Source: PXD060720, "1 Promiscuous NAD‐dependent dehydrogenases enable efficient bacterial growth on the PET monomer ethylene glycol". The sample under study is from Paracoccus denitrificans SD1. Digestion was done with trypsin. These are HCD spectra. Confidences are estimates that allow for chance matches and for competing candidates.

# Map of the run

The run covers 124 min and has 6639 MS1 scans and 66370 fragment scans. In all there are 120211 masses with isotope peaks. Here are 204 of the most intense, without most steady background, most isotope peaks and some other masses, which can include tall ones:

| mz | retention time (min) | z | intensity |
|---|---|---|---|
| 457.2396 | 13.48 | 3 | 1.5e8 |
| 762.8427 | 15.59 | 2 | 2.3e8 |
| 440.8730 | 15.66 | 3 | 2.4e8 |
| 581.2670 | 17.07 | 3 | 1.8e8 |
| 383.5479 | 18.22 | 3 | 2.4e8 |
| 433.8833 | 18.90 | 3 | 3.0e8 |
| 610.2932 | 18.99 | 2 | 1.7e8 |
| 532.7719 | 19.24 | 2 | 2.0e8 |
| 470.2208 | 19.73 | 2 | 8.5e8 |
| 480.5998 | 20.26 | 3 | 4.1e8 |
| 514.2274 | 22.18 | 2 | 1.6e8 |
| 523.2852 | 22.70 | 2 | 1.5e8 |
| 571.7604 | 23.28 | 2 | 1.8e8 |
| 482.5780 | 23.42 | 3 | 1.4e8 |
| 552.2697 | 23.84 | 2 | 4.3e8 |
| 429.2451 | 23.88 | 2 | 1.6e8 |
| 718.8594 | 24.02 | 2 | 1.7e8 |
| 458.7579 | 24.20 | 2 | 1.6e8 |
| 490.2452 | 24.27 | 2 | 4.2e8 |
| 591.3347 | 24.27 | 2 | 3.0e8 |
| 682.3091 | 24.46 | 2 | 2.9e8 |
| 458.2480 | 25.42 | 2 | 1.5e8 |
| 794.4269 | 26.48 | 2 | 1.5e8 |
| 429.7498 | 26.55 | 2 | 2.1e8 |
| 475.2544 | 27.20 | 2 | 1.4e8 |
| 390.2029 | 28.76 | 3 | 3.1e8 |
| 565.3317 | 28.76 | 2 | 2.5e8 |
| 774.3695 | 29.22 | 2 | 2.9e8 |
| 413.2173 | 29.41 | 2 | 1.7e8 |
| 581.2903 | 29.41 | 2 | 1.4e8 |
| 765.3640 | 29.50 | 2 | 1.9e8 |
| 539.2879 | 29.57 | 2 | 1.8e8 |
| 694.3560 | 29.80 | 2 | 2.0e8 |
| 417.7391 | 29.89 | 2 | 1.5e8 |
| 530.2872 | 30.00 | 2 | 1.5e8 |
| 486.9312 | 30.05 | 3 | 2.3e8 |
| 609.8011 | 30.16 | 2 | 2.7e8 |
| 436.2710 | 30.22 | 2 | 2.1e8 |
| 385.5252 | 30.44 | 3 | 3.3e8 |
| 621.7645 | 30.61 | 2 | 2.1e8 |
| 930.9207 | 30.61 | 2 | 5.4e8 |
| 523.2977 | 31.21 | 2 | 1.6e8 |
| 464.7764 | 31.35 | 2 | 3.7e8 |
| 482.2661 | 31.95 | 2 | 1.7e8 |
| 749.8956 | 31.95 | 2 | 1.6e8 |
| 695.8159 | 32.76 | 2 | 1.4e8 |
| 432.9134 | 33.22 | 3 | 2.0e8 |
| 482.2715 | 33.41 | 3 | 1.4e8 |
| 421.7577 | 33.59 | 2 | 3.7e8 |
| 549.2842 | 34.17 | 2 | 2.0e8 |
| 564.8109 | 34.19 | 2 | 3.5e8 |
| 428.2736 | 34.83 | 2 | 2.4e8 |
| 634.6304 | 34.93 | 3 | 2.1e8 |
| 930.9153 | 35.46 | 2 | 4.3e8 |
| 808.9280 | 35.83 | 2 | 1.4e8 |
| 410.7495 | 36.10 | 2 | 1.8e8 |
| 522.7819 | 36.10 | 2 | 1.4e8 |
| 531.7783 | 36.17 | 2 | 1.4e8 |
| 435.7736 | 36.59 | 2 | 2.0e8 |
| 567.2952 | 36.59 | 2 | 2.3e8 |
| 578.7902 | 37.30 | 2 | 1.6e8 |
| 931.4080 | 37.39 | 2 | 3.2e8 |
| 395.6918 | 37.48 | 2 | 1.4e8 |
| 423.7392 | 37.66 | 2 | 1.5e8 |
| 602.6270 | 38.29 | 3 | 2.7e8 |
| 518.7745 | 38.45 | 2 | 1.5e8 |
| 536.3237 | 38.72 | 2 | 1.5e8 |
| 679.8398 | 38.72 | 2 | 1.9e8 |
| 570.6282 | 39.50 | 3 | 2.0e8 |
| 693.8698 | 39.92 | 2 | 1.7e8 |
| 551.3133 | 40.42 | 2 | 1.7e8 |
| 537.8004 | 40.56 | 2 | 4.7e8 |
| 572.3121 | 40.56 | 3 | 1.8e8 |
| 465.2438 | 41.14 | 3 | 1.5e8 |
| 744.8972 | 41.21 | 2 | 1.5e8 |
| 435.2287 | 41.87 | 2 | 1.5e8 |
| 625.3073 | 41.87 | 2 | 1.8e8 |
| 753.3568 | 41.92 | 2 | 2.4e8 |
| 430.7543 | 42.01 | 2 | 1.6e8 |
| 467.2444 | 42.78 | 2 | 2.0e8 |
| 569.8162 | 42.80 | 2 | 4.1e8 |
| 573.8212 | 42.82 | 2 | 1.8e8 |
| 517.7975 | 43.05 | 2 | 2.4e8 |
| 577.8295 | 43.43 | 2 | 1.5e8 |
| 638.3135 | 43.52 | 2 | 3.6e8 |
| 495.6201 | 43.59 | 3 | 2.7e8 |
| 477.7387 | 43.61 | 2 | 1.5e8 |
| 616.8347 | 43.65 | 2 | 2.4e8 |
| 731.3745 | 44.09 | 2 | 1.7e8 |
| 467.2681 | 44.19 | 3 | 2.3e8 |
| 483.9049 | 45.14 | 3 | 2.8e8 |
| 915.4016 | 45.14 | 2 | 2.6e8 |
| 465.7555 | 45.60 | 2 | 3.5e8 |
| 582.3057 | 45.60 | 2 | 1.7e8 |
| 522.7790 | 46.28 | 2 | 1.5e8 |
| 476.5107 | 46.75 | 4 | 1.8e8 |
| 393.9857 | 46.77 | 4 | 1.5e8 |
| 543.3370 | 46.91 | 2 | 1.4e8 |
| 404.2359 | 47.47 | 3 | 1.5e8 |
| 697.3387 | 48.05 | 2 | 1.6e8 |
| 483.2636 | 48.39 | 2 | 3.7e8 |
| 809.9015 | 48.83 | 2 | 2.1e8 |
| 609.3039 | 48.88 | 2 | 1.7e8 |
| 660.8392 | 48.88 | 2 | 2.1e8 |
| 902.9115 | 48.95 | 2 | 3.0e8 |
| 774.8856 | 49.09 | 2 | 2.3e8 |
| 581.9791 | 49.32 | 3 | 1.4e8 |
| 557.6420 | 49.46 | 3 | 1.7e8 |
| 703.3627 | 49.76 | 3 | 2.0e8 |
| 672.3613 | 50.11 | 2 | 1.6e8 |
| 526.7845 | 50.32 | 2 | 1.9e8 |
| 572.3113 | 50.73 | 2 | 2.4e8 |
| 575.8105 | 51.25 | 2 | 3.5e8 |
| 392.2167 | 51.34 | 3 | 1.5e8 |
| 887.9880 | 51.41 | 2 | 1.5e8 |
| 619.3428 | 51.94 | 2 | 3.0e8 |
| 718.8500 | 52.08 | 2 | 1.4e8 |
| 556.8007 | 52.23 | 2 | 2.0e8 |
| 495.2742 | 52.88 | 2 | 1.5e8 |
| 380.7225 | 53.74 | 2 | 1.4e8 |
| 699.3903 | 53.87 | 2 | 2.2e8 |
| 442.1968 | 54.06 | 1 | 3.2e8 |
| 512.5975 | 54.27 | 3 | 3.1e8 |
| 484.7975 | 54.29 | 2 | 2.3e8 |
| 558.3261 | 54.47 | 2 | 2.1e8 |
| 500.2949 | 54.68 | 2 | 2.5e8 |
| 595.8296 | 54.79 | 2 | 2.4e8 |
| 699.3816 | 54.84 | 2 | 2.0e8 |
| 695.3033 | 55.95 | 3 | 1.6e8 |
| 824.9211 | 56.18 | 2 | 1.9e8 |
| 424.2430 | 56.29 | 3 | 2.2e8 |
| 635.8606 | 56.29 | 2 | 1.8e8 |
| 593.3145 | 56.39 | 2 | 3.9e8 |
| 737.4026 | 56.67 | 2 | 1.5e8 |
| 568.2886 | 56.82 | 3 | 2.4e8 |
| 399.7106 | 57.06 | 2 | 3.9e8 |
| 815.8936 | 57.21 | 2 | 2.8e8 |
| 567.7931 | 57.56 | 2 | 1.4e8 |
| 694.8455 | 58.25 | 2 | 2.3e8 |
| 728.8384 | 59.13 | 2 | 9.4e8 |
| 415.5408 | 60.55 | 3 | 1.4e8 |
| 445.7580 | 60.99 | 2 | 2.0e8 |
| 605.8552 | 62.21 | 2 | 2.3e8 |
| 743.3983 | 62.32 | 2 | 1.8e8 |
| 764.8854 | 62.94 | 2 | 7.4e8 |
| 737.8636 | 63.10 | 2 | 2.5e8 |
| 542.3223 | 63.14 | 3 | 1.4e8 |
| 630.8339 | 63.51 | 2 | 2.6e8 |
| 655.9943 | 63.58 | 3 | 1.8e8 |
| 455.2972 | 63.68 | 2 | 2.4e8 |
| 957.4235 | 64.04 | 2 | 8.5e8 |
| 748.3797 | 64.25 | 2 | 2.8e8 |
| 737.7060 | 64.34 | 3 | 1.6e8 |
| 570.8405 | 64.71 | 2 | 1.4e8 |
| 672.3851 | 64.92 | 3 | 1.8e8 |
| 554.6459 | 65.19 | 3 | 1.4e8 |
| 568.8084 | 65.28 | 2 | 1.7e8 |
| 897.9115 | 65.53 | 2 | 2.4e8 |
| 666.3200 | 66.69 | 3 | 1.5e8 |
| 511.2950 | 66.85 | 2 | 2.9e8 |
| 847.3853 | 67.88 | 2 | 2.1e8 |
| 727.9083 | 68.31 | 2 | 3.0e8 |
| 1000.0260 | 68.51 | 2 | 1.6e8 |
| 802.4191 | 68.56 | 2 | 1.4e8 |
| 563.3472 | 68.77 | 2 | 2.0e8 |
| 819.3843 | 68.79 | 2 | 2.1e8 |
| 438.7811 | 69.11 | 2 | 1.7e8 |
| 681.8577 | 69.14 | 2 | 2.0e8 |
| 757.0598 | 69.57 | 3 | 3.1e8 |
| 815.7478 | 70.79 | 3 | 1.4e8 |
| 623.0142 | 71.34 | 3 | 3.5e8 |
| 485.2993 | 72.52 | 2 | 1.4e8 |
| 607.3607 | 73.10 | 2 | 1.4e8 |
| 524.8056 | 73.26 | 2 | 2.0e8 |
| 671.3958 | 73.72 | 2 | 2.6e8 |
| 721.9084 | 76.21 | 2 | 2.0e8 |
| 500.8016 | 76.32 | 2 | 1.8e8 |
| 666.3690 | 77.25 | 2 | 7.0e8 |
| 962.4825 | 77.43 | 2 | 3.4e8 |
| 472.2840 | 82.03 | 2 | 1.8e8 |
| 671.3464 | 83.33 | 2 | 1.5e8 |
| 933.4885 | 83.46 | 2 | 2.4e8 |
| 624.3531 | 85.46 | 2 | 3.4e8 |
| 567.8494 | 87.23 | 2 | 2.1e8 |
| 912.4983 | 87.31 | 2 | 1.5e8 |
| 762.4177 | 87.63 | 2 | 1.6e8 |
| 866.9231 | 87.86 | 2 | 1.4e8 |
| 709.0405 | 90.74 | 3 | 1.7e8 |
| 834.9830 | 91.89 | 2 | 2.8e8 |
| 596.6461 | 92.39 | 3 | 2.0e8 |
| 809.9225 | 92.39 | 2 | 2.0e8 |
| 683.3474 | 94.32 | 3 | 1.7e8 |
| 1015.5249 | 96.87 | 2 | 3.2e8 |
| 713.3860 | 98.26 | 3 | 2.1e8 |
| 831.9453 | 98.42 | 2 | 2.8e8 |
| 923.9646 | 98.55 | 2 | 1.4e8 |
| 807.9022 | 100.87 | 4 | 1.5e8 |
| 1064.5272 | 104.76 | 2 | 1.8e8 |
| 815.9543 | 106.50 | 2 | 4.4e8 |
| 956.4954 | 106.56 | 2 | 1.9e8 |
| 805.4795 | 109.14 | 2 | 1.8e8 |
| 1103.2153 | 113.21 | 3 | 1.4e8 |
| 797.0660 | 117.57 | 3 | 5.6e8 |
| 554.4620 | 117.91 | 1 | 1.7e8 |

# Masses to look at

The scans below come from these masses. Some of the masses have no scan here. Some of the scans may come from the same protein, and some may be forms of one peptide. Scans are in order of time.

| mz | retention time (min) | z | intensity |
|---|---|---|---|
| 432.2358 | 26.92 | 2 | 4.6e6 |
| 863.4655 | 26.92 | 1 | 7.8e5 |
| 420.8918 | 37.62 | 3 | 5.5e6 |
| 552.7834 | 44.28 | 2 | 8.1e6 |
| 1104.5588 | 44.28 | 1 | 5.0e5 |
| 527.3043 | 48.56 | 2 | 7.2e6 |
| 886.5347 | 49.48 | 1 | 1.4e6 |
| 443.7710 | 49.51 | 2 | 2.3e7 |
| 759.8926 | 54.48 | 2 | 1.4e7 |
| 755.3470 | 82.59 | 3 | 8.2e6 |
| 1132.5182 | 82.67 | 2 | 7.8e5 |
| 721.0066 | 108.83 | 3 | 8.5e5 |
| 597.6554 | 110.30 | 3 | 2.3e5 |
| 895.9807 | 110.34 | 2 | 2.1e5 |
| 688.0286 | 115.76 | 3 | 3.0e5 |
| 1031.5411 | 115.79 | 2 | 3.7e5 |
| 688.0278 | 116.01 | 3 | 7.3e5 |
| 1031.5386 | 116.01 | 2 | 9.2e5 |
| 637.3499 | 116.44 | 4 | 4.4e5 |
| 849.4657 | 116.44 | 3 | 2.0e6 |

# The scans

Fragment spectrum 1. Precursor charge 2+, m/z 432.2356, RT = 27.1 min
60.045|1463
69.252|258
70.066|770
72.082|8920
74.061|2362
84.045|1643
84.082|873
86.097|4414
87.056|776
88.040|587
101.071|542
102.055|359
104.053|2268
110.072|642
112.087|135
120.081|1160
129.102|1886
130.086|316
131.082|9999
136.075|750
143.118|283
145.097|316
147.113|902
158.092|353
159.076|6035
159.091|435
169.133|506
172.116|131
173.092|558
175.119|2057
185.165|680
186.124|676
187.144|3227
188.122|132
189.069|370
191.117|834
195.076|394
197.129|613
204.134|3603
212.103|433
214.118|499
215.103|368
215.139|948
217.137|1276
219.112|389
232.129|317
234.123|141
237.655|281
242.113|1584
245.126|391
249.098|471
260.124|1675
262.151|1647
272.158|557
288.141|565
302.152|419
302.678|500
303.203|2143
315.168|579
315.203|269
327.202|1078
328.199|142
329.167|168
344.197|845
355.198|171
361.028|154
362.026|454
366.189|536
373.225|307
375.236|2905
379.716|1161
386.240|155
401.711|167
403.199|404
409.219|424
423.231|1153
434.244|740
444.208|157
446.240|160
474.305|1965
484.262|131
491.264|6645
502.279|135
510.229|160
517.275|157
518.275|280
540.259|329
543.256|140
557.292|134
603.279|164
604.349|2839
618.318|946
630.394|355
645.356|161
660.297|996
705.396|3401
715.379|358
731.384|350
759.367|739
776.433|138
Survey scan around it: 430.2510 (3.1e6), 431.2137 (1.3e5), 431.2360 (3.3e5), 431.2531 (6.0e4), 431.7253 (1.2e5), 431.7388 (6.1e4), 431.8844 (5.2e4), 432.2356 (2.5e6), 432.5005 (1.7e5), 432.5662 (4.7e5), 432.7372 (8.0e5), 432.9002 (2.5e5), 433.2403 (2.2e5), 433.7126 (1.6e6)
First choice: SATLGMVGK - near certain, 99%
Fragment assignments:
a_2 131.082
Imm-V 72.082
y_5 491.264
b_2 159.076
Imm-L/I 86.097
y_2 204.134
y_7 705.396
int. TL-CO 187.144
y_6 604.349
Imm-T 74.061
Imm-M 104.053
y_3 303.203
y_1-H2O 129.102
b_3 260.124
b_3-H2O 242.113
a_1 60.045
y_8-H2O++ 379.716
precursor-H2O++ 423.231
int. TL 215.139
y_1 147.113
Imm-K-NH3 84.082
y_7-H2O++ 344.197
y_4 434.244
y_2-H2O 186.124
int. TL-H2O 197.129
int. AT 173.092
int. TLG 272.158
y_6++ 302.678
int. LGM 302.152
int. TLGM 403.199
int. GM 189.069
a_3 232.129
y_1-NH3 130.086
int. AT-CO 145.097
b_4-H2O 355.198
b_6-H2O 543.256
y_8 776.433

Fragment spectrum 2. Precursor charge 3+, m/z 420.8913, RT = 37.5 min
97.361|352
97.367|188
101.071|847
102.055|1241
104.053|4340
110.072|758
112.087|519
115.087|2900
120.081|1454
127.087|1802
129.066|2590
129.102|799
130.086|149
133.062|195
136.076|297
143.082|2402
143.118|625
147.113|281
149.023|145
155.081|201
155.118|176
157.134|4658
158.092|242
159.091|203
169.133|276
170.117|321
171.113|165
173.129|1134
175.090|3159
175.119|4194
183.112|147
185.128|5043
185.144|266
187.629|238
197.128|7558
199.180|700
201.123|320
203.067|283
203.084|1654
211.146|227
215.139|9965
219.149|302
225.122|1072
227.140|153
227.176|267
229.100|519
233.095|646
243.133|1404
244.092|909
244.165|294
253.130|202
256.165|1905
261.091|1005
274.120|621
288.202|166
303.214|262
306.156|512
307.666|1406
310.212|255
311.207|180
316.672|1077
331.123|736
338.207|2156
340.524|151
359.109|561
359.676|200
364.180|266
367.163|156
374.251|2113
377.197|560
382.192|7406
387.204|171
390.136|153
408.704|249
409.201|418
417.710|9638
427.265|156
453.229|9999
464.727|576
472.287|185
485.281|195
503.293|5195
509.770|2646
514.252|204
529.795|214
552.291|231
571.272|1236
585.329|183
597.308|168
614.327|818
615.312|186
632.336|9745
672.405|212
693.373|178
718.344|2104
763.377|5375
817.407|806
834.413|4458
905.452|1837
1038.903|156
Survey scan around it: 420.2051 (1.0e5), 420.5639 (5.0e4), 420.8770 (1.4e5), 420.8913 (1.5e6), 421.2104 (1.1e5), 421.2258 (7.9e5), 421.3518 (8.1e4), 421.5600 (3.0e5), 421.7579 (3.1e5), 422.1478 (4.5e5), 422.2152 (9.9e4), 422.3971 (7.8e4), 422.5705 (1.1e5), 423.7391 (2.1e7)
First choice: EILAAMEEAKR - near certain, 99%
Fragment assignments:
y_8++ 453.229
a_2 215.139
y_5 632.336
y_7++ 417.710
y_6++ 382.192
y_6 763.377
y_4 503.293
int. LA 185.128
int. LA-CO 157.134
y_7 834.413
Imm-M 104.053
y_1 175.119
int. AM-CO 175.090
int. AA-CO 115.087
y_9++ 509.770
int. AA 143.082
b_3-H2O 338.207
y_3 374.251
int. LAA 256.165
y_8 905.452
int. AM 203.084
y_5-H2O++ 307.666
b_2 243.133
a_1 102.055
y_5++ 316.672
b_2-H2O 225.122
int. ME 261.091
y_5-H2O 614.327
int. IL-CO 199.180
int. ME-CO 233.095
int. AAM 274.120
Imm-R-NH3 112.087
y_7-NH3++ 409.201
int. IL 227.176
y_2 303.214
y_7-H2O++ 408.704
y_1-NH3 158.092
y_3++ 187.629
y_4-H2O 485.281
y_5-NH3 615.312
int. LAAM 387.204

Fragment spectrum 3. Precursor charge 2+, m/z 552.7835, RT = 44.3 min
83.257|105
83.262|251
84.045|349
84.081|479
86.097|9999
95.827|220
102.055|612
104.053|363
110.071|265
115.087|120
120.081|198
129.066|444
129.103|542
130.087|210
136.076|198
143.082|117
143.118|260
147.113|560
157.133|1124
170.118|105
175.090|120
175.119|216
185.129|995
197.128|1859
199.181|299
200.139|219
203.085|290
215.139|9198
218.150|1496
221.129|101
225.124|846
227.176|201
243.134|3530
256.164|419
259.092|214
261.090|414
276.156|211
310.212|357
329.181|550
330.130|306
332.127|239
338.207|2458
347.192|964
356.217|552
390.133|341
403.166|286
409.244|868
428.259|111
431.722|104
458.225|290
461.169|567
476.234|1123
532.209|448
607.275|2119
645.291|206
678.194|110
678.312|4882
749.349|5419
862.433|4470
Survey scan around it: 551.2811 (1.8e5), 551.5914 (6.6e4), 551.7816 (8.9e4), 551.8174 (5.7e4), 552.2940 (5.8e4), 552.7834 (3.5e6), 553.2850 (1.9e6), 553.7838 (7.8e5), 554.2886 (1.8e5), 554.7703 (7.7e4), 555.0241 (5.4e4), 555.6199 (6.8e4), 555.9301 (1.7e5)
Relative to scan 2, the neutral mass is about 156.10 Da lighter. Recurring here: that scan's b_2. Moved by the same mass: that scan's y_2 to 147.113 (y_1 here), y_3 to 218.150 (y_2 here), y_4 to 347.192 (y_3 here), y_5 to 476.234 (y_4 here), y_6 to 607.275 (y_5 here).
First choice: EILAAMEEAK - near certain, 99%
Fragment assignments:
Imm-L/I 86.097
a_2 215.139
y_7 749.349
y_6 678.312
y_8 862.433
b_2 243.134
b_3-H2O 338.207
y_5 607.275
y_2 218.150
int. LA-CO 157.133
y_4 476.234
int. LA 185.129
y_3 347.192
b_4-H2O 409.244
b_2-H2O 225.124
a_1 102.055
int. AMEE 461.169
y_1 147.113
b_3 356.217
y_3-H2O 329.181
y_1-H2O 129.103
Imm-K-NH3 84.081
int. LAA 256.164
int. ME 261.090
Imm-M 104.053
Imm-E-H2O 84.045
int. MEE 390.133
int. EEA 330.130
int. IL-CO 199.181
int. AM 203.085
y_4-H2O 458.225
int. AAME 403.166
int. AME 332.127
y_2-H2O 200.139
int. EE 259.092
y_1-NH3 130.087
int. IL 227.176
int. AA-CO 115.087
int. AM-CO 175.090
int. AA 143.082
y_8++ 431.722

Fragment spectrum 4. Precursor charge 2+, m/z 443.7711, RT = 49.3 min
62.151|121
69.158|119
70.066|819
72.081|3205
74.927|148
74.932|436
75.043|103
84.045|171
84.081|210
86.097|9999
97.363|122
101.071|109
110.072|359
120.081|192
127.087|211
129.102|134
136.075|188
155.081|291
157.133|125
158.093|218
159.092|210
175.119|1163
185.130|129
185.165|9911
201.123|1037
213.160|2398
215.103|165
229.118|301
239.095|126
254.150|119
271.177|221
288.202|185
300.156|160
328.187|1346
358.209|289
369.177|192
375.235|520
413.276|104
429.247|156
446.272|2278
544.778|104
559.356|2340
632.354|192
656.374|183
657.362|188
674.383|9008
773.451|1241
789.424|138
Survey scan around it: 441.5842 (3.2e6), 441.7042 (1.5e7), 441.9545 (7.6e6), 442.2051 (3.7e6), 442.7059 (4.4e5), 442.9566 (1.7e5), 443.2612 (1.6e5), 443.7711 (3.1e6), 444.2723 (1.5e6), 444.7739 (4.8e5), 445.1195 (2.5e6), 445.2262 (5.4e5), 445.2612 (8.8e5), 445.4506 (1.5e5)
First choice: LVDIASIR - near certain, 99%
Fragment assignments:
Imm-L/I 86.097
a_2 185.165
y_6 674.383
Imm-V 72.081
b_2 213.160
y_5 559.356
y_4 446.272
b_3 328.187
y_7 773.451
y_1 175.119
int. SI 201.123
y_3 375.235
int. DI 229.118
y_3-NH3 358.209
y_2-NH3 271.177
y_1-NH3 158.093
y_6-NH3 657.362
y_2 288.202
y_6-H2O 656.374
int. VD 215.103
int. DIA 300.156
y_4-NH3 429.247
int. IA 185.130
int. IA-CO 157.133

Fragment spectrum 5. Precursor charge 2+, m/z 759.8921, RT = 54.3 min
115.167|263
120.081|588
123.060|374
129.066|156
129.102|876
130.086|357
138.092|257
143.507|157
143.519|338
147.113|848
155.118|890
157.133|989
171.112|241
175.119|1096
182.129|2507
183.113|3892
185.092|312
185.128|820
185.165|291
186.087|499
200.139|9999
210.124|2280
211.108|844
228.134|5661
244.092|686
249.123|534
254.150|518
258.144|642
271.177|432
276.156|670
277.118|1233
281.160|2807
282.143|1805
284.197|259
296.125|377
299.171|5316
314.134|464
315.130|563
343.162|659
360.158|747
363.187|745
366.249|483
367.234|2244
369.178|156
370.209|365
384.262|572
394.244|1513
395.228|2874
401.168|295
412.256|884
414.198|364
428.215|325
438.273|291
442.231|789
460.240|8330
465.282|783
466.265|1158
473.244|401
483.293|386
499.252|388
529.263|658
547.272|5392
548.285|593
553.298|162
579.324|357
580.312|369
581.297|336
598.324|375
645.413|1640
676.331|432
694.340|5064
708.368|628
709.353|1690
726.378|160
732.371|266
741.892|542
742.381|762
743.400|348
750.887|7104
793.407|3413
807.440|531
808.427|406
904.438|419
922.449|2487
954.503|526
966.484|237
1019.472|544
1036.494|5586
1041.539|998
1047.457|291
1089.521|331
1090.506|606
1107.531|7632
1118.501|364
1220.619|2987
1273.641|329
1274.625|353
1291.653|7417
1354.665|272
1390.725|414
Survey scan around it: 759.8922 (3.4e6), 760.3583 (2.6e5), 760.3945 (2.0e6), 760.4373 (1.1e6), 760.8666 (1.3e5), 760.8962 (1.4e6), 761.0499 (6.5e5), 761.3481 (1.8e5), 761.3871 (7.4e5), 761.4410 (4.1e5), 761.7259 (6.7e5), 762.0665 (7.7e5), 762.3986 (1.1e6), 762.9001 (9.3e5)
First choice: QVALANEVFSPSEK - near certain, 99%
Fragment assignments:
a_2 200.139
y_4 460.240
y_10 1107.531
y_12 1291.653
precursor-H2O++ 750.887
b_2 228.134
y_9 1036.494
y_5 547.272
b_3 299.171
y_6 694.340
y_7 793.407
y_11 1220.619
b_4-NH3 395.228
b_3-H2O 281.160
y_8 922.449
b_2-H2O 210.124
b_3-NH3 282.143
b_7-NH3 709.353
b_4-H2O 394.244
b_5-NH3 466.265
b_10-H2O 1041.539
int. AL-CO 157.133
b_4 412.256
y_1-H2O 129.102
y_1 147.113
b_2-NH3 211.108
int. AL 185.128
y_4-H2O 442.231
b_5-H2O 465.282
y_3 363.187
int. NE 244.092
y_2 276.156
int. NEV 343.162
y_5-H2O 529.263
y_2-H2O 258.144
b_7-H2O 708.368
y_10-NH3 1090.506
Imm-F 120.081
a_4 384.262
int. ANE 315.130
y_9-NH3 1019.472
b_8-H2O 807.440
b_9-H2O 954.503
int. AN 186.087
int. PSE 314.134
a_3 271.177
y_6-H2O 676.331
y_8-H2O 904.438
y_13 1390.725
b_8-NH3 808.427
b_5 483.293
int. PSE-H2O 296.125
b_6-NH3 580.312
int. ALAN 370.209
int. ANEV 414.198
y_1-NH3 130.086
b_6-H2O 579.324
y_12-NH3 1274.625
y_10-H2O 1089.521
y_12-H2O 1273.641
int. LANE 428.215
int. SP 185.092
int. SPSE 401.168
b_13-H2O 1354.665
int. VAL 284.197
int. VA 171.112
b_7 726.378

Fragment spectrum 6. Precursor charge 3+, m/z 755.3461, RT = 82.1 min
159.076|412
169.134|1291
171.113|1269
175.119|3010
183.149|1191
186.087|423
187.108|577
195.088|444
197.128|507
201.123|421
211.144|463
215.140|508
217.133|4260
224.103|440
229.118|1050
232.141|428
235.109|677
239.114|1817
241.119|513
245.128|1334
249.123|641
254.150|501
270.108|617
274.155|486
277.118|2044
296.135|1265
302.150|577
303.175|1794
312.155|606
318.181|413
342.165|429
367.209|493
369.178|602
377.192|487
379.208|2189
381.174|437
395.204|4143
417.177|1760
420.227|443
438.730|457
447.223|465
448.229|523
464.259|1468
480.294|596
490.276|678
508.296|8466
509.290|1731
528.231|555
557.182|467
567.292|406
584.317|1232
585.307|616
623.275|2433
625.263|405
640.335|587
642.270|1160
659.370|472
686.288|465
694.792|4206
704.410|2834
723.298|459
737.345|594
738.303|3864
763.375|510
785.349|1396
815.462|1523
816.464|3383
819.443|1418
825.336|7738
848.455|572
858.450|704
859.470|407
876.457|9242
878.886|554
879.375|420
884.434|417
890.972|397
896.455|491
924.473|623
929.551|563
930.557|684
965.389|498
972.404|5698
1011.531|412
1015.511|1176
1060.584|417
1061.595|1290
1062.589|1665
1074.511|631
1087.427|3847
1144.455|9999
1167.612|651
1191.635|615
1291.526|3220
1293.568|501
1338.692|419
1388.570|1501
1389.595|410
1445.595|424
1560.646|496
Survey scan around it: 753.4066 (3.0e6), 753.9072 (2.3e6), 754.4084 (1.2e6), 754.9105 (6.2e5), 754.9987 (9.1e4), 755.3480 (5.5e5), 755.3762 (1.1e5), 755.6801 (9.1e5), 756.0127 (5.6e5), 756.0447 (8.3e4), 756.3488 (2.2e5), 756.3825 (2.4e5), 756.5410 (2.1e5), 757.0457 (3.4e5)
First choice: THGVLPVDGPFGDFSDDEGFR - near certain, 99%
Fragment assignments:
y_10 1144.455
b_9 876.457
b_5 508.296
y_7 825.336
y_8 972.404
int. PF-CO 217.133
y_12++ 694.792
b_4 395.204
y_6 738.303
y_9 1087.427
y_11 1291.526
y_1 175.119
b_7 704.410
y_5 623.275
y_3 379.208
b_2 239.114
b_6++ 303.175
int. DGPF 417.177
y_12 1388.570
b_8 819.443
int. PF 245.128
int. PV-CO 169.134
b_3 296.135
int. LP-CO 183.149
b_9-H2O 858.450
b_5-H2O 490.276
int. FS 235.109
int. DGP 270.108
int. PVD 312.155
int. PVDG 369.178
a_5 480.294
int. GPF 302.150
b_17++ 878.886
int. PV 197.128
y_14 1560.646
a_4 367.209
b_4-H2O 377.192
y_12-NH3++ 686.288
int. LP 211.144
y_13++ 723.298
b_9++ 438.730
int. HG 195.088
y_13 1445.595

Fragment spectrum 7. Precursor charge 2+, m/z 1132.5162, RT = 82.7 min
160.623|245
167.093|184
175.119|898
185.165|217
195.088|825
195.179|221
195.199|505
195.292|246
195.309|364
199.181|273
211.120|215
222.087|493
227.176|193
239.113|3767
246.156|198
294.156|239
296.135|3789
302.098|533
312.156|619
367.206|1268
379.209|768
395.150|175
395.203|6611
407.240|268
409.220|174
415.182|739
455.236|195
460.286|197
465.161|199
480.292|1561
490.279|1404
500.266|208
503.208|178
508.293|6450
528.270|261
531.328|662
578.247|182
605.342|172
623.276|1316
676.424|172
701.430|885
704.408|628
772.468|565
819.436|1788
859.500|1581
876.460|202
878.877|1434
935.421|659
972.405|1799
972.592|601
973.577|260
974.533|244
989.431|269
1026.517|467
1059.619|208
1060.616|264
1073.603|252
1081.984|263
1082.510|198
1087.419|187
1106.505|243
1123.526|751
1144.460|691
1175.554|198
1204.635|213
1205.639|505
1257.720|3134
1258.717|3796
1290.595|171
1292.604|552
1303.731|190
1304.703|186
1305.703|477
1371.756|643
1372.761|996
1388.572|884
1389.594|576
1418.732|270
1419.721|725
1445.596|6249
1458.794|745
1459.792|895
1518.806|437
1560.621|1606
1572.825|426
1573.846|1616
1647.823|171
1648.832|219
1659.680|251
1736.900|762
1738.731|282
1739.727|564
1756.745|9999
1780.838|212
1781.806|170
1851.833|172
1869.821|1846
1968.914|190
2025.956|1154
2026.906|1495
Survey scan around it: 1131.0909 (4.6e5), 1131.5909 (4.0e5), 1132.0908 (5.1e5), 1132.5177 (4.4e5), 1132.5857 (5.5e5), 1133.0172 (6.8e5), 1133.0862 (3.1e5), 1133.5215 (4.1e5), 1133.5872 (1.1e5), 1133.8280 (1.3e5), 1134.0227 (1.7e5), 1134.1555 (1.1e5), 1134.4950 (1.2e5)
Same neutral mass as scan 6, in a different charge state. The peaks in common include that scan's y_3, y_5, y_8, y_9, y_10, y_12, y_13 and y_14.
First choice: THGVLPVDGPFGDFSDDEGFR - near certain, 99%
Fragment assignments:
y_16 1756.745
b_4 395.203
b_5 508.293
y_13 1445.596
b_3 296.135
b_2 239.113
y_17 1869.821
y_8 972.405
b_8 819.436
y_14 1560.621
a_5 480.292
b_17++ 878.877
b_5-H2O 490.279
y_5 623.276
a_4 367.206
y_1 175.119
y_12 1388.572
int. HG 195.088
y_3 379.209
precursor-H2O++ 1123.526
y_10 1144.460
y_17++ 935.421
b_7 704.408
int. PVD 312.156
y_16-NH3 1739.727
b_13 1292.604
int. DEG 302.098
y_16-H2O 1738.731
int. HGVL 407.240
y_20++ 1081.984
y_15 1659.680
int. HGV 294.156
a_2 211.120
b_9 876.460
int. DFSD 465.161
y_18 1968.914
y_9 1087.419
int. HG-CO 167.093
y_17-H2O 1851.833
b_6 605.342
Looks chimeric with: LIDDAYNSNPTSLSAGLATLAR (2+), giving b_2 227.176, y_2 246.156, y_4 460.286, b_5 528.270, y_5 531.328, y_7 701.430, y_8 772.468, y_9 859.500, y_11 1059.619, y_13 1257.720, y_14 1371.756, y_15 1458.794, y_16 1572.825

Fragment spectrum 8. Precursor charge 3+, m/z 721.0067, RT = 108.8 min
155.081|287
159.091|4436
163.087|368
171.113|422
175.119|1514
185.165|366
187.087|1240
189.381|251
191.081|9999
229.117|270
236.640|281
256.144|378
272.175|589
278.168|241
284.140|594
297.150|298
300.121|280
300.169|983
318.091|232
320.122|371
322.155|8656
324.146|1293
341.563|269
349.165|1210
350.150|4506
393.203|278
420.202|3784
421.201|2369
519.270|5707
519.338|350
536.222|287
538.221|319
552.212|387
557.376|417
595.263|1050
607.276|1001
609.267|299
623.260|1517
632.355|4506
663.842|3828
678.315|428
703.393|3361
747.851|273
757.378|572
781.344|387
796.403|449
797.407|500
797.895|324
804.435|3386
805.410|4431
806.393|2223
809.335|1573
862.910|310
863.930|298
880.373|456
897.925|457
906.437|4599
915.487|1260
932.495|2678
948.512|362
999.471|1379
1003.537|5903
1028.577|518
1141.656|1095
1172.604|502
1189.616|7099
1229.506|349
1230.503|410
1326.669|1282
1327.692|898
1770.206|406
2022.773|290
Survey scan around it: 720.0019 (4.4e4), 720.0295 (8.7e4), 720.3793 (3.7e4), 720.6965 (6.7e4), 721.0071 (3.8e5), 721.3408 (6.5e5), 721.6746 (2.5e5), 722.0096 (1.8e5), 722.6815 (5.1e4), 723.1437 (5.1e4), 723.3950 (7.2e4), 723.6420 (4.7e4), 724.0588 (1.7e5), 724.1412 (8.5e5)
First choice: YWSDPWHWAQTAIVAACR - very likely, 90%
Fragment assignments:
a_2 322.155
y_11 1189.616
y_10 1003.537
y_5 519.270
y_16++ 906.437
b_2 350.150
y_6 632.355
Imm-W 159.091
y_14++ 805.410
y_12++ 663.842
y_4 420.202
y_8 804.435
y_7 703.393
y_9 932.495
int. PWH 421.201
y_1 175.119
y_17++ 999.471
int. WH 324.146
y_12 1326.669
y_3 349.165
int. PWHW 607.276
int. PW 284.140
b_15-H2O++ 897.925
y_14-H2O++ 796.403
int. PWHWA 678.315
int. VA 171.113
b_9 iso1 1230.503
b_4 552.212
int. PW-CO 256.144
b_9 1229.506
y_15++ 862.910
int. DPWH 536.222
int. SDP 300.121

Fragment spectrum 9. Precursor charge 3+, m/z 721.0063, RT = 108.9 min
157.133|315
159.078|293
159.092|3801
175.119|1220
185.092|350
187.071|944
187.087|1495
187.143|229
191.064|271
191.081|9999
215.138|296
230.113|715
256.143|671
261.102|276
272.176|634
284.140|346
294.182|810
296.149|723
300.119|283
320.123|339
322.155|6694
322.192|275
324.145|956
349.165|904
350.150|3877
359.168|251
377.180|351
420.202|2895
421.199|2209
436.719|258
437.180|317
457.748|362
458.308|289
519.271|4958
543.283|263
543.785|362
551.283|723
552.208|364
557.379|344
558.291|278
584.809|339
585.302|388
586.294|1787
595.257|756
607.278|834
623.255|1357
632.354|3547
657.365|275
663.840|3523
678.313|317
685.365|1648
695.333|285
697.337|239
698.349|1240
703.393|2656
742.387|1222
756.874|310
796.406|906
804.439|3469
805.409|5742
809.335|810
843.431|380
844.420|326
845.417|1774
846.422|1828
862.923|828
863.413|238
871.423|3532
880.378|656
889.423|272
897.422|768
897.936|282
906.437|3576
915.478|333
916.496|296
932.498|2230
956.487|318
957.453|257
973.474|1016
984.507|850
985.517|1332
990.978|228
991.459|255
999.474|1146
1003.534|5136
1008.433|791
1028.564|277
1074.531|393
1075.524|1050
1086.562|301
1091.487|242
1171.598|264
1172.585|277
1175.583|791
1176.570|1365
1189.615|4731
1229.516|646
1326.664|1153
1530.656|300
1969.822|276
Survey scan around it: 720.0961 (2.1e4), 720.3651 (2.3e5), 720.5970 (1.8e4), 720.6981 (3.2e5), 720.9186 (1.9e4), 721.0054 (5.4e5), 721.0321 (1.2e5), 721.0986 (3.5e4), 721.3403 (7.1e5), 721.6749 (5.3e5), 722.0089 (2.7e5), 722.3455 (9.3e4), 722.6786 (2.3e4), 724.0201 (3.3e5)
The same precursor as scan 8 and at about the same time. Shared peaks include scan 8's y_10, y_11, y_12, y_12++, y_14++, y_15++, y_16++ and y_17++.
First choice: YWSDPWHWAQTAIVAACR - very likely, 90%
Fragment assignments:
a_2 322.155
y_14++ 805.409
y_10 1003.534
y_5 519.271
y_11 1189.615
b_2 350.150
Imm-W 159.092
y_16++ 906.437
y_6 632.354
y_12++ 663.840
y_8 804.439
y_4 420.202
y_7 703.393
y_9 932.498
int. PWH 421.199
y_10-H2O 985.517
y_1 175.119
y_12 1326.664
y_17++ 999.474
int. WH 324.145
y_14-H2O++ 796.406
y_3 349.165
int. PWHW 607.278
y_15++ 862.923
y_16-H2O++ 897.422
int. WH-CO 296.149
int. QT 230.113
int. PW-CO 256.143
b_9 1229.516
b_4 552.208
y_9-H2O++ 457.748
int. PW 284.140
y_9-NH3 915.478
b_3 437.180
int. PWHWA 678.313
y_13++ 756.874
int. SDP 300.119
y_11-NH3 1172.585
y_2-NH3 261.102
y_11-H2O 1171.598
Looks chimeric with: RSDGGLVGELTTQFFEQFK (3+), giving y_2 294.182, b_3 359.168, y_4 551.283, b_6 586.294, b_7 685.365, y_5 698.349, b_8 742.387, y_6 845.417, b_9 871.423, y_7 973.474, b_10 984.507, y_8 1074.531

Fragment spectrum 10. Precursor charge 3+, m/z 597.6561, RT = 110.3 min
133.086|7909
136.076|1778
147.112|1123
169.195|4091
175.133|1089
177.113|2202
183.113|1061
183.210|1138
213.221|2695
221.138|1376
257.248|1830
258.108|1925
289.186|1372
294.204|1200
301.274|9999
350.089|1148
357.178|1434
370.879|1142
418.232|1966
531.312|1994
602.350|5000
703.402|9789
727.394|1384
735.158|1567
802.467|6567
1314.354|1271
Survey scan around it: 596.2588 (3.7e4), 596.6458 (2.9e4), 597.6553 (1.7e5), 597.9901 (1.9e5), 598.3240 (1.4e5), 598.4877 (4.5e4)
First choice: AADVYAVDALVTAIEAAK - near certain, 99%
Fragment assignments:
y_7 703.402
y_8 802.467
y_6 602.350
y_5 531.312
y_4 418.232
b_3 258.108
Imm-Y 136.076
b_4 357.178
y_3 289.186
y_1 147.112

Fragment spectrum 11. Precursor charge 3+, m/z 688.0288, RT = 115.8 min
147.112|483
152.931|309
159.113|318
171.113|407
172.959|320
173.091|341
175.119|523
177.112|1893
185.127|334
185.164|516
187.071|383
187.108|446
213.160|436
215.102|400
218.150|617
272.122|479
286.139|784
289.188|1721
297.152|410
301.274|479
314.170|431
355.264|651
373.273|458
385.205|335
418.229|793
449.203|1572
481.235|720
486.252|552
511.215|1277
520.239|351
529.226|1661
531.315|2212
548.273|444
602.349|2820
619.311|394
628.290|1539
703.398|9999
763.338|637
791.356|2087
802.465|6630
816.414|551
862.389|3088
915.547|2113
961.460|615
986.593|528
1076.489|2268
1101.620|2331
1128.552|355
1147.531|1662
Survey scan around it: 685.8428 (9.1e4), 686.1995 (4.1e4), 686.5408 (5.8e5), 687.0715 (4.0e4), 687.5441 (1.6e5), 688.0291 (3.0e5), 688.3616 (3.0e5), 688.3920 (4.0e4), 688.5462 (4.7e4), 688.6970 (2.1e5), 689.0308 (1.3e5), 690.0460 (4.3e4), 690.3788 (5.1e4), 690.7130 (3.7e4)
Relative to scan 10, the neutral mass is about 271.12 Da heavier. The peaks in common include that scan's y_1, y_3, y_4, y_5, y_6, y_7 and y_8. Moved by the same mass: scan 10's b_3 to 529.226 (b_6 here), b_4 to 628.290 (b_7 here).
First choice: VGN[Deamidated]AADVYAVDALVTAIEAAK - very likely, 95%
Fragment assignments:
y_7 703.398
y_8 802.465
b_9 862.389
y_6 602.349
y_11 1101.620
b_11 1076.489
y_5 531.315
y_9 915.547
b_8 791.356
y_3 289.188
b_12 1147.531
b_6 529.226
int. ADVY 449.203
b_7 628.290
b_6-H2O 511.215
y_4 418.229
int. ADV 286.139
y_2 218.150
b_10 961.460
y_10 986.593
int. LV-CO 185.164
y_1 147.112
b_3 272.122
int. DV-CO 187.108
int. LV 213.160
int. AIE 314.170
int. AV 171.113
int. DV 215.102
int. N[Deamidated]A 187.071
int. TA 173.091
int. AIEA 385.205
int. AL 185.127

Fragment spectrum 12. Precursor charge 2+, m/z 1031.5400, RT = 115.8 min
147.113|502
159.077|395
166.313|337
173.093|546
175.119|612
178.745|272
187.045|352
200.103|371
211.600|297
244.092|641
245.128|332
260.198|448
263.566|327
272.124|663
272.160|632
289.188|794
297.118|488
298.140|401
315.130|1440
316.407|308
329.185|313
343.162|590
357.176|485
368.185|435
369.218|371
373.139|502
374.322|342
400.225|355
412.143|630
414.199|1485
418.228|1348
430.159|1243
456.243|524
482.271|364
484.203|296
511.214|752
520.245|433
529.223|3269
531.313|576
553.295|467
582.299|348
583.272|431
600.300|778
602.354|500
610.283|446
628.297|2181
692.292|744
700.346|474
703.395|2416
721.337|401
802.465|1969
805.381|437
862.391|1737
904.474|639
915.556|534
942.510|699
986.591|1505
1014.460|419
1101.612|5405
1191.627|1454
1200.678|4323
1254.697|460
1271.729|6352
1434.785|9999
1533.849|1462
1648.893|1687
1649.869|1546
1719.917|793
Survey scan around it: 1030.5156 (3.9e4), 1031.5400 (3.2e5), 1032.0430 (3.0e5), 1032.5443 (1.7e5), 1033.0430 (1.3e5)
The same neutral mass as scan 11, in a different charge state and at about the same time. The peaks in common include scan 11's y_4, y_5, y_6, y_7, y_8, y_9, y_10 and y_11.
First choice: VGN[Deamidated]AADVYAVDALVTAIEAAK - very likely, 95%
Fragment assignments:
y_14 1434.785
y_13 1271.729
y_11 1101.612
y_12 1200.678
b_6 529.223
y_7 703.395
b_7 628.297
y_8 802.465
b_9 862.391
y_16 1648.893
y_10 986.591
b_5 414.199
y_15 1533.849
int. GN[Deamidated]AA 315.130
y_4 418.228
y_3 289.188
y_17 1719.917
a_7 600.300
b_6-H2O 511.214
b_3 272.124
int. GN[Deamidated]A 244.092
y_3-NH3 272.160
b_4 343.162
y_5 531.313
int. TA 173.093
y_9 915.556
int. N[Deamidated]AAD 373.139
y_1 147.113
y_6 602.354
int. AADV 357.176
y_13-NH3 1254.697
b_7-H2O 610.283
y_4-H2O 400.225

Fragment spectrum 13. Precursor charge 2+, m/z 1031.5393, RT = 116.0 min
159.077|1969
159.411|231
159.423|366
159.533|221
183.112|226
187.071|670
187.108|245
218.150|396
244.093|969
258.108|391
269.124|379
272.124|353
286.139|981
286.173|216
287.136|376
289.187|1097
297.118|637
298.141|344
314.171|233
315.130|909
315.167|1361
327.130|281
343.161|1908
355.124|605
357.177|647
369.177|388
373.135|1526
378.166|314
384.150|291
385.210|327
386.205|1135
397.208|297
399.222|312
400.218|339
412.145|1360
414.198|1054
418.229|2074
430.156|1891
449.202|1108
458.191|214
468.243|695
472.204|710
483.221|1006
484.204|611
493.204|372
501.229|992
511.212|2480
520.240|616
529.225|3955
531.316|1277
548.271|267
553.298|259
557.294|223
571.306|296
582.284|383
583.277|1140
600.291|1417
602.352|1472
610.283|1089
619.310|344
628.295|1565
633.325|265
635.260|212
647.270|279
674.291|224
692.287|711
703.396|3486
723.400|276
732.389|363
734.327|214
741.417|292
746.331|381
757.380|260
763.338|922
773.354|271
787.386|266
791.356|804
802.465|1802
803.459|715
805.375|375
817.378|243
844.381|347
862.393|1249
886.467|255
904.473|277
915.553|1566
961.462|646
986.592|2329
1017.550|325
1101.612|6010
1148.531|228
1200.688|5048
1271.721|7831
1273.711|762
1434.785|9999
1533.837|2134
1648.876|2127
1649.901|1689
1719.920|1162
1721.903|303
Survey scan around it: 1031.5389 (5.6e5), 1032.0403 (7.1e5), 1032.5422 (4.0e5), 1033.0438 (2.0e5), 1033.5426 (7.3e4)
The same neutral mass as scan 11, at another charge and at about the same time. Shared peaks include scan 11's y_4, y_5, y_6, y_7, y_8, y_9, y_10 and y_11.
First choice: VGN[Deamidated]AADVYAVDALVTAIEAAK - very likely, 95%
Fragment assignments:
y_14 1434.785
y_13 1271.721
y_11 1101.612
y_12 1200.688
b_6 529.225
y_7 703.396
b_6-H2O 511.212
y_10 986.592
y_15 1533.837
y_16 1648.876
y_4 418.229
int. N[Deamidated]A-CO 159.077
b_4 343.161
y_8 802.465
y_9 915.553
b_7 628.295
int. N[Deamidated]AAD 373.135
y_6 602.352
a_4 315.167
y_5 531.316
b_9 862.393
y_17 1719.920
a_5 386.205
int. ADVY 449.202
y_3 289.187
b_7-H2O 610.283
b_5 414.198
a_6 501.229
int. ADV 286.139
int. GN[Deamidated]A 244.093
int. GN[Deamidated]AA 315.130
b_8 791.356
int. N[Deamidated]A 187.071
int. AADV 357.177
b_10 961.462
y_2 218.150
int. N[Deamidated]AA 258.108
b_3 272.124
b_9-H2O 844.381
y_4-H2O 400.218
int. AIEA 385.210
int. DVY 378.166
int. VDAL 399.222
b_8-H2O 773.354
int. AIE 314.171

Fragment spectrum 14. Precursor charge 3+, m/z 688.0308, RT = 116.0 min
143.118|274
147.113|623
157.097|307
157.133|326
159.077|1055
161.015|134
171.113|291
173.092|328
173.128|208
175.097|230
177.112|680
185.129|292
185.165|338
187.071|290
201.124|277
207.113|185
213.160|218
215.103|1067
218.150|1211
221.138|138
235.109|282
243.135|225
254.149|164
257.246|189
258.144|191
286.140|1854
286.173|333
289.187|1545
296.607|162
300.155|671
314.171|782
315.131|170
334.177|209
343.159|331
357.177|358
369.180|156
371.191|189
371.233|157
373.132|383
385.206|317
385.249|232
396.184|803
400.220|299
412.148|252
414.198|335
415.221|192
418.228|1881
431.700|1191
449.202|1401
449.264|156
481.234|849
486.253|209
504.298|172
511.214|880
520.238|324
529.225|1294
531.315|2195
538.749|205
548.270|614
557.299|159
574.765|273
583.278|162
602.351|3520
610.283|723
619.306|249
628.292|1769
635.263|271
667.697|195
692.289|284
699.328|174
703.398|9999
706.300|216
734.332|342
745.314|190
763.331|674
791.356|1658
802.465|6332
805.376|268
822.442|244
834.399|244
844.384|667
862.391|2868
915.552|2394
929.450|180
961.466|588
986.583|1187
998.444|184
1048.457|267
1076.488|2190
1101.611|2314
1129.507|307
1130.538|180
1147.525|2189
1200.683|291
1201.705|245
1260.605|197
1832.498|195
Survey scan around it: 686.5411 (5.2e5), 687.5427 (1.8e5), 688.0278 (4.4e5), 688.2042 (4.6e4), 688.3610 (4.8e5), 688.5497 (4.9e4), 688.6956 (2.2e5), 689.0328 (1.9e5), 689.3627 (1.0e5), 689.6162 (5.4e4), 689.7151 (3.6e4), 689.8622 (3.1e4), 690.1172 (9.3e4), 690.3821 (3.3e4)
The same neutral mass as scan 12, in a different charge state and at about the same time. Shared peaks include scan 12's y_5, y_6, y_7, y_8, y_9, y_10, y_11 and y_12.
First choice: VGN[Deamidated]AADVYAVDALVTAIEAAK - very likely, 95%
Fragment assignments:
y_7 703.398
y_8 802.465
y_6 602.351
b_9 862.391
y_9 915.552
y_11 1101.611
y_5 531.315
b_11 1076.488
b_12 1147.525
y_4 418.228
int. ADV 286.140
b_7 628.292
b_8 791.356
y_3 289.187
int. ADVY 449.202
b_6 529.225
y_2 218.150
y_10 986.583
int. DV 215.103
int. N[Deamidated]A-CO 159.077
b_6-H2O 511.214
b_5-H2O 396.184
int. AIE 314.171
b_7-H2O 610.283
int. DAL 300.155
b_9-H2O 844.384
y_1 147.113
b_10 961.466
int. N[Deamidated]AAD 373.132
int. AADV 357.177
int. LV-CO 185.165
b_5 414.198
b_4 343.159
int. TA 173.092
int. AL-CO 157.133
int. AIEA 385.206
b_12-H2O 1129.507
b_2 157.097
y_4-H2O 400.220
int. AL 185.129
int. AV 171.113
y_12 1200.683
int. N[Deamidated]A 187.071
int. YA 235.109
y_2-NH3 201.124
int. AV-CO 143.118
a_9 834.399
int. IE 243.135
int. LV 213.160
int. VYA 334.177
b_13 1260.605
int. TAIE 415.221
int. YA-CO 207.113
int. GN[Deamidated]AA 315.131

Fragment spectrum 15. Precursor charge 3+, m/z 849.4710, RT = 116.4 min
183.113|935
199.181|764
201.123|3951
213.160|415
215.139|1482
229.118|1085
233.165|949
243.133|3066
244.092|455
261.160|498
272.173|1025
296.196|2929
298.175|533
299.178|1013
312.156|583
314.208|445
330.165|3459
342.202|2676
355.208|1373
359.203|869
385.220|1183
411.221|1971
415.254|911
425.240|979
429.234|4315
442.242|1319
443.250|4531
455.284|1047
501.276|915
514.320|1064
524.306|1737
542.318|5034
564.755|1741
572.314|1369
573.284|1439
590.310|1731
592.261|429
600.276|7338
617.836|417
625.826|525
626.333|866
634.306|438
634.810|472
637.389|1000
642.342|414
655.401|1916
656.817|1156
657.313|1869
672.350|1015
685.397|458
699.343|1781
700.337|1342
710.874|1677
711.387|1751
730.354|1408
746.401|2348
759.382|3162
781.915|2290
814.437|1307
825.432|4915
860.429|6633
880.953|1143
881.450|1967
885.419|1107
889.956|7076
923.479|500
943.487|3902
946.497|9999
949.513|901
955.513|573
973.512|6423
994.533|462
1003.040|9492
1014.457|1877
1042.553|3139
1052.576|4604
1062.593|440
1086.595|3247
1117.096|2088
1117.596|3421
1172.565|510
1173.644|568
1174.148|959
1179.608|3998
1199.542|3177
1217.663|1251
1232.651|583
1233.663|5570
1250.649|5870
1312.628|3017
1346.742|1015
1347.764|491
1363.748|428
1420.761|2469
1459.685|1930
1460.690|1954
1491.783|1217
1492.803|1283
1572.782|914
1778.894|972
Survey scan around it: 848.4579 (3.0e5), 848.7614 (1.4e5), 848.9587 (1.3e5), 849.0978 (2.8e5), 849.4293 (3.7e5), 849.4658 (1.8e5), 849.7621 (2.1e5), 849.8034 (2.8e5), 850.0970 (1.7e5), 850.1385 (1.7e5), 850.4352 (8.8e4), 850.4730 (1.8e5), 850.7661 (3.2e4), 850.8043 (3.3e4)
First choice: ISLEVIIESAAGIAHVEEIAAASPR - very likely, 90%
Fragment assignments:
y_19++ 946.497
y_20++ 1003.040
y_18++ 889.956
y_12 1250.649
b_5 542.318
y_17++ 825.432
y_21++ 1052.576
b_4 443.250
int. SLEV 429.234
y_11 1179.608
b_2 201.123
y_9 943.487
int. SLE 330.165
y_22++ iso1 1117.596
y_10 1042.553
int. LE 243.133
b_3-H2O 296.196
int. LEV 342.202
y_14 1420.761
y_15++ 746.401
y_16++ 781.915
y_22++ 1117.096
y_18-NH3++ 881.450
b_6 655.401
b_5-H2O 524.306
y_11++ 590.310
y_14++ 710.874
int. LE-CO 215.139
y_6 572.314
y_8 814.437
y_15 1491.783
y_18-H2O++ 880.953
int. EV 229.118
a_5 514.320
int. LEVI 455.284
y_2 272.173
b_6-H2O 637.389
b_4-H2O 425.240
y_18 1778.894
y_23++ iso1 1174.148
b_2-H2O 183.113
y_5 501.276
a_4 415.254
y_3 359.203
int. SLE-H2O 312.156
y_12-H2O 1232.651
y_23++ 1173.644
y_12++ 625.826
y_20-NH3++ 994.533
y_7 685.397
b_3 314.208
y_13 1363.748
int. VI 213.160

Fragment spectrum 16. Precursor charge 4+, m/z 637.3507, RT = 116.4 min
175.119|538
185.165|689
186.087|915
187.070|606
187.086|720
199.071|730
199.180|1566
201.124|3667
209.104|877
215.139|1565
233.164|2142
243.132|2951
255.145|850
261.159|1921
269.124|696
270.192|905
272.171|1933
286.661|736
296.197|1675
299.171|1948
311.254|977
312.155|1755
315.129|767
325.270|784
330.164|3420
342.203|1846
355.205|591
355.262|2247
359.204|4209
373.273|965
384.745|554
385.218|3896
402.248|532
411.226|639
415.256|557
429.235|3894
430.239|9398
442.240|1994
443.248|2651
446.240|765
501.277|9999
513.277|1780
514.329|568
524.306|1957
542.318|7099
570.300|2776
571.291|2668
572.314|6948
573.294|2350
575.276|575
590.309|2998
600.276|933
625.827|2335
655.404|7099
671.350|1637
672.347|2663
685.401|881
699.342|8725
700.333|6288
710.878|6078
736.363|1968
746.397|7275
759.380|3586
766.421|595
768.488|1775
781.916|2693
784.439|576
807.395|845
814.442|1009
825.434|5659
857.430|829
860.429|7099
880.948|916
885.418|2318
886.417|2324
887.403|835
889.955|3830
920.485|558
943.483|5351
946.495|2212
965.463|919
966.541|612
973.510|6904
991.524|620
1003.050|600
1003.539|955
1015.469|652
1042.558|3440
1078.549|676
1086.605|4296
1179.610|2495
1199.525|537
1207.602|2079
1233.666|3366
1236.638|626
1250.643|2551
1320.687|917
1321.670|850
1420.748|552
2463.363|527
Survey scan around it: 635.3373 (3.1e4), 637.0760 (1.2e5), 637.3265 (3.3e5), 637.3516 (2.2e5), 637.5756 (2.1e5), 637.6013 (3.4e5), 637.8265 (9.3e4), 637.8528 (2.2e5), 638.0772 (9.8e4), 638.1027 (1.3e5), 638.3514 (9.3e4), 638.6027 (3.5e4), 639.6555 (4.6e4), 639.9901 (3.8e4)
The same neutral mass as scan 15, at another charge and at about the same time. Shared peaks include that scan's y_12++, y_14, y_14++, y_15++, y_16++, y_17++, y_18++ and y_19++.
First choice: ISLEVIIESAAGIAHVEEIAAASPR - near certain, 99%
Fragment assignments:
y_5 501.277
y_4 430.239
y_15++ 746.397
b_5 542.318
b_6 655.404
y_6 572.314
y_14++ 710.878
y_17++ 825.434
y_9 943.483
y_3 359.204
int. SLEV 429.235
y_18++ 889.955
b_2 201.124
y_10 1042.558
int. SLE 330.164
y_11++ 590.309
int. LE 243.132
y_16++ 781.916
b_4 443.248
y_12 1250.643
y_11 1179.610
y_12++ 625.827
y_19++ 946.495
b_5-H2O 524.306
y_2 272.171
int. LEV 342.203
b_7 768.488
int. SLE-H2O 312.155
b_3-H2O 296.197
int. LE-CO 215.139
y_8 814.442
y_18-H2O++ 880.948
y_7 685.401
int. AH 209.104
y_2-NH3 255.145
y_6++ 286.661
b_9-H2O 966.541
a_4 415.256
y_14 1420.748
y_1 175.119

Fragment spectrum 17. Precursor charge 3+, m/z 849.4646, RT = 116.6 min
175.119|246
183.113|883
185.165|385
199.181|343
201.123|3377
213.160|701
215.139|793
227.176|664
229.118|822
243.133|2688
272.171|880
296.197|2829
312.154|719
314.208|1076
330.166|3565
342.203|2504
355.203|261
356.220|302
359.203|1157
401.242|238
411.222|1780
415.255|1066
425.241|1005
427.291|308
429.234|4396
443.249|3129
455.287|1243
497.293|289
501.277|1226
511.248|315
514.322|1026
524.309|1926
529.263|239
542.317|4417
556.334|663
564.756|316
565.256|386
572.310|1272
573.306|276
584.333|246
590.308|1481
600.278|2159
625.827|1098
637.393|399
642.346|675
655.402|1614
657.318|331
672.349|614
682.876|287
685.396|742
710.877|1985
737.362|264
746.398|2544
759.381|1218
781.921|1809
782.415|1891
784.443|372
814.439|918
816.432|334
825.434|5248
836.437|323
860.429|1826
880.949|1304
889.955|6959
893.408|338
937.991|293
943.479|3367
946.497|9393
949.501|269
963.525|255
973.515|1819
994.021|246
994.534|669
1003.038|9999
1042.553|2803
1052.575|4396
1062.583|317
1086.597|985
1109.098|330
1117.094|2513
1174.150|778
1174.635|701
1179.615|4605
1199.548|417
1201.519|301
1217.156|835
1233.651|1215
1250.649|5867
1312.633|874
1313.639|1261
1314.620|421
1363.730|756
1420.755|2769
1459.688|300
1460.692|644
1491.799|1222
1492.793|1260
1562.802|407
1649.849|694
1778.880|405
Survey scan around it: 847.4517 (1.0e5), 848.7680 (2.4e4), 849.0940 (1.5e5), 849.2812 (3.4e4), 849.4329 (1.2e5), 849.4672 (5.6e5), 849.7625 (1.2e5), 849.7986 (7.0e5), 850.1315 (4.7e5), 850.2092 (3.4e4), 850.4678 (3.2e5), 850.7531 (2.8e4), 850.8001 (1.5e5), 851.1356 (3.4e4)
The same neutral mass as scan 16, at another charge and at about the same time. Recurring here: that scan's y_12++, y_14, y_14++, y_15++, y_16++, y_17++, y_18++ and y_19++.
First choice: ISLEVIIESAAGIAHVEEIAAASPR - near certain, 99%
Fragment assignments:
y_20++ 1003.038
y_19++ 946.497
y_18++ 889.955
y_12 1250.649
y_17++ 825.434
y_11 1179.615
b_5 542.317
int. SLEV 429.234
y_21++ 1052.575
int. SLE 330.166
b_2 201.123
y_9 943.479
b_4 443.249
b_3-H2O 296.197
y_10 1042.553
y_14 1420.755
int. LE 243.133
y_15++ 746.398
y_22++ 1117.094
int. LEV 342.203
y_14++ 710.877
b_5-H2O 524.309
y_16++ 781.921
b_6 655.402
y_11++ 590.308
y_18-H2O++ 880.949
y_6 572.310
y_15 iso1 1492.793
int. LEVI 455.287
y_5 501.277
y_15 1491.799
y_3 359.203
y_12++ 625.827
b_3 314.208
a_4 415.255
a_5 514.322
b_4-H2O 425.241
y_8 814.439
b_2-H2O 183.113
y_2 272.171
y_24++ 1217.156
int. EV 229.118
int. LE-CO 215.139
y_13 1363.730
y_7 685.396
int. SLE-H2O 312.154
int. VI 213.160
y_17 1649.849
y_20-NH3++ 994.534
int. II 227.176
y_18 1778.880
b_6-H2O 637.393
int. VI-CO 185.165
int. II-CO 199.181
y_17-H2O++ 816.432
int. IIE 356.220
y_19-NH3++ 937.991
y_20-H2O++ 994.021
y_1 175.119

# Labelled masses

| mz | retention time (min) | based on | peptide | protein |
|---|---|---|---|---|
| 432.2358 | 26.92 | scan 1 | SATLGMVGK | Citrate (Pro-3S)-lyase (A1B067) |
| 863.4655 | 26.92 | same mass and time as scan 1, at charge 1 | SATLGMVGK | Citrate (Pro-3S)-lyase (A1B067) |
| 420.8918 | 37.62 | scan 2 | EILAAMEEAKR | Citrate (Pro-3S)-lyase (A1B067) |
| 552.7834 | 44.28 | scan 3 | EILAAMEEAK | Citrate (Pro-3S)-lyase (A1B067) |
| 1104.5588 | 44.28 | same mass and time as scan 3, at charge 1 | EILAAMEEAK | Citrate (Pro-3S)-lyase (A1B067) |
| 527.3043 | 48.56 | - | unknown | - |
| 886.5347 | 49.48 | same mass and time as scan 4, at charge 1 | LVDIASIR | Citrate (Pro-3S)-lyase (A1B067) |
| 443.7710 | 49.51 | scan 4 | LVDIASIR | Citrate (Pro-3S)-lyase (A1B067) |
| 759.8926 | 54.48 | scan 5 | QVALANEVFSPSEK | Citrate (Pro-3S)-lyase (A1B067) |
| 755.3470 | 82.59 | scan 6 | THGVLPVDGPFGDFSDDEGFR | Citrate (Pro-3S)-lyase (A1B067) |
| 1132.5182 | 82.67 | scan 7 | THGVLPVDGPFGDFSDDEGFR | Citrate (Pro-3S)-lyase (A1B067) |
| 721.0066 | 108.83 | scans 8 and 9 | YWSDPWHWAQTAIVAACR | Citrate (Pro-3S)-lyase (A1B067) |
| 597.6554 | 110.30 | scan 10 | AADVYAVDALVTAIEAAK | Citrate (Pro-3S)-lyase (A1B067) |
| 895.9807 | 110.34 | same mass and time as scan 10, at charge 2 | AADVYAVDALVTAIEAAK | Citrate (Pro-3S)-lyase (A1B067) |
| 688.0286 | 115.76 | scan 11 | VGN[Deamidated]AADVYAVDALVTAIEAAK | Citrate (Pro-3S)-lyase (A1B067) |
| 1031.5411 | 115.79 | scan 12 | VGN[Deamidated]AADVYAVDALVTAIEAAK | Citrate (Pro-3S)-lyase (A1B067) |
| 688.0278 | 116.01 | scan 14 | VGN[Deamidated]AADVYAVDALVTAIEAAK | Citrate (Pro-3S)-lyase (A1B067) |
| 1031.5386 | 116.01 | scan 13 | VGN[Deamidated]AADVYAVDALVTAIEAAK | Citrate (Pro-3S)-lyase (A1B067) |
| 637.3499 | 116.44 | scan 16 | ISLEVIIESAAGIAHVEEIAAASPR | Citrate (Pro-3S)-lyase (A1B067) |
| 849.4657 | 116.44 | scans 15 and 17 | ISLEVIIESAAGIAHVEEIAAASPR | Citrate (Pro-3S)-lyase (A1B067) |

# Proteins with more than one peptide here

- Scans 1, 2, 3, 4, 5, 6, 7, 8, 9, 10, 11, 12, 13, 14, 15, 16 and 17: 10 peptides of Citrate (Pro-3S)-lyase (Pden_0799, A1B067). These scans cover residues 131-151, 157-181, 219-257, 263-271, 278-291, 298-308 and 320-327 of its 341 residues.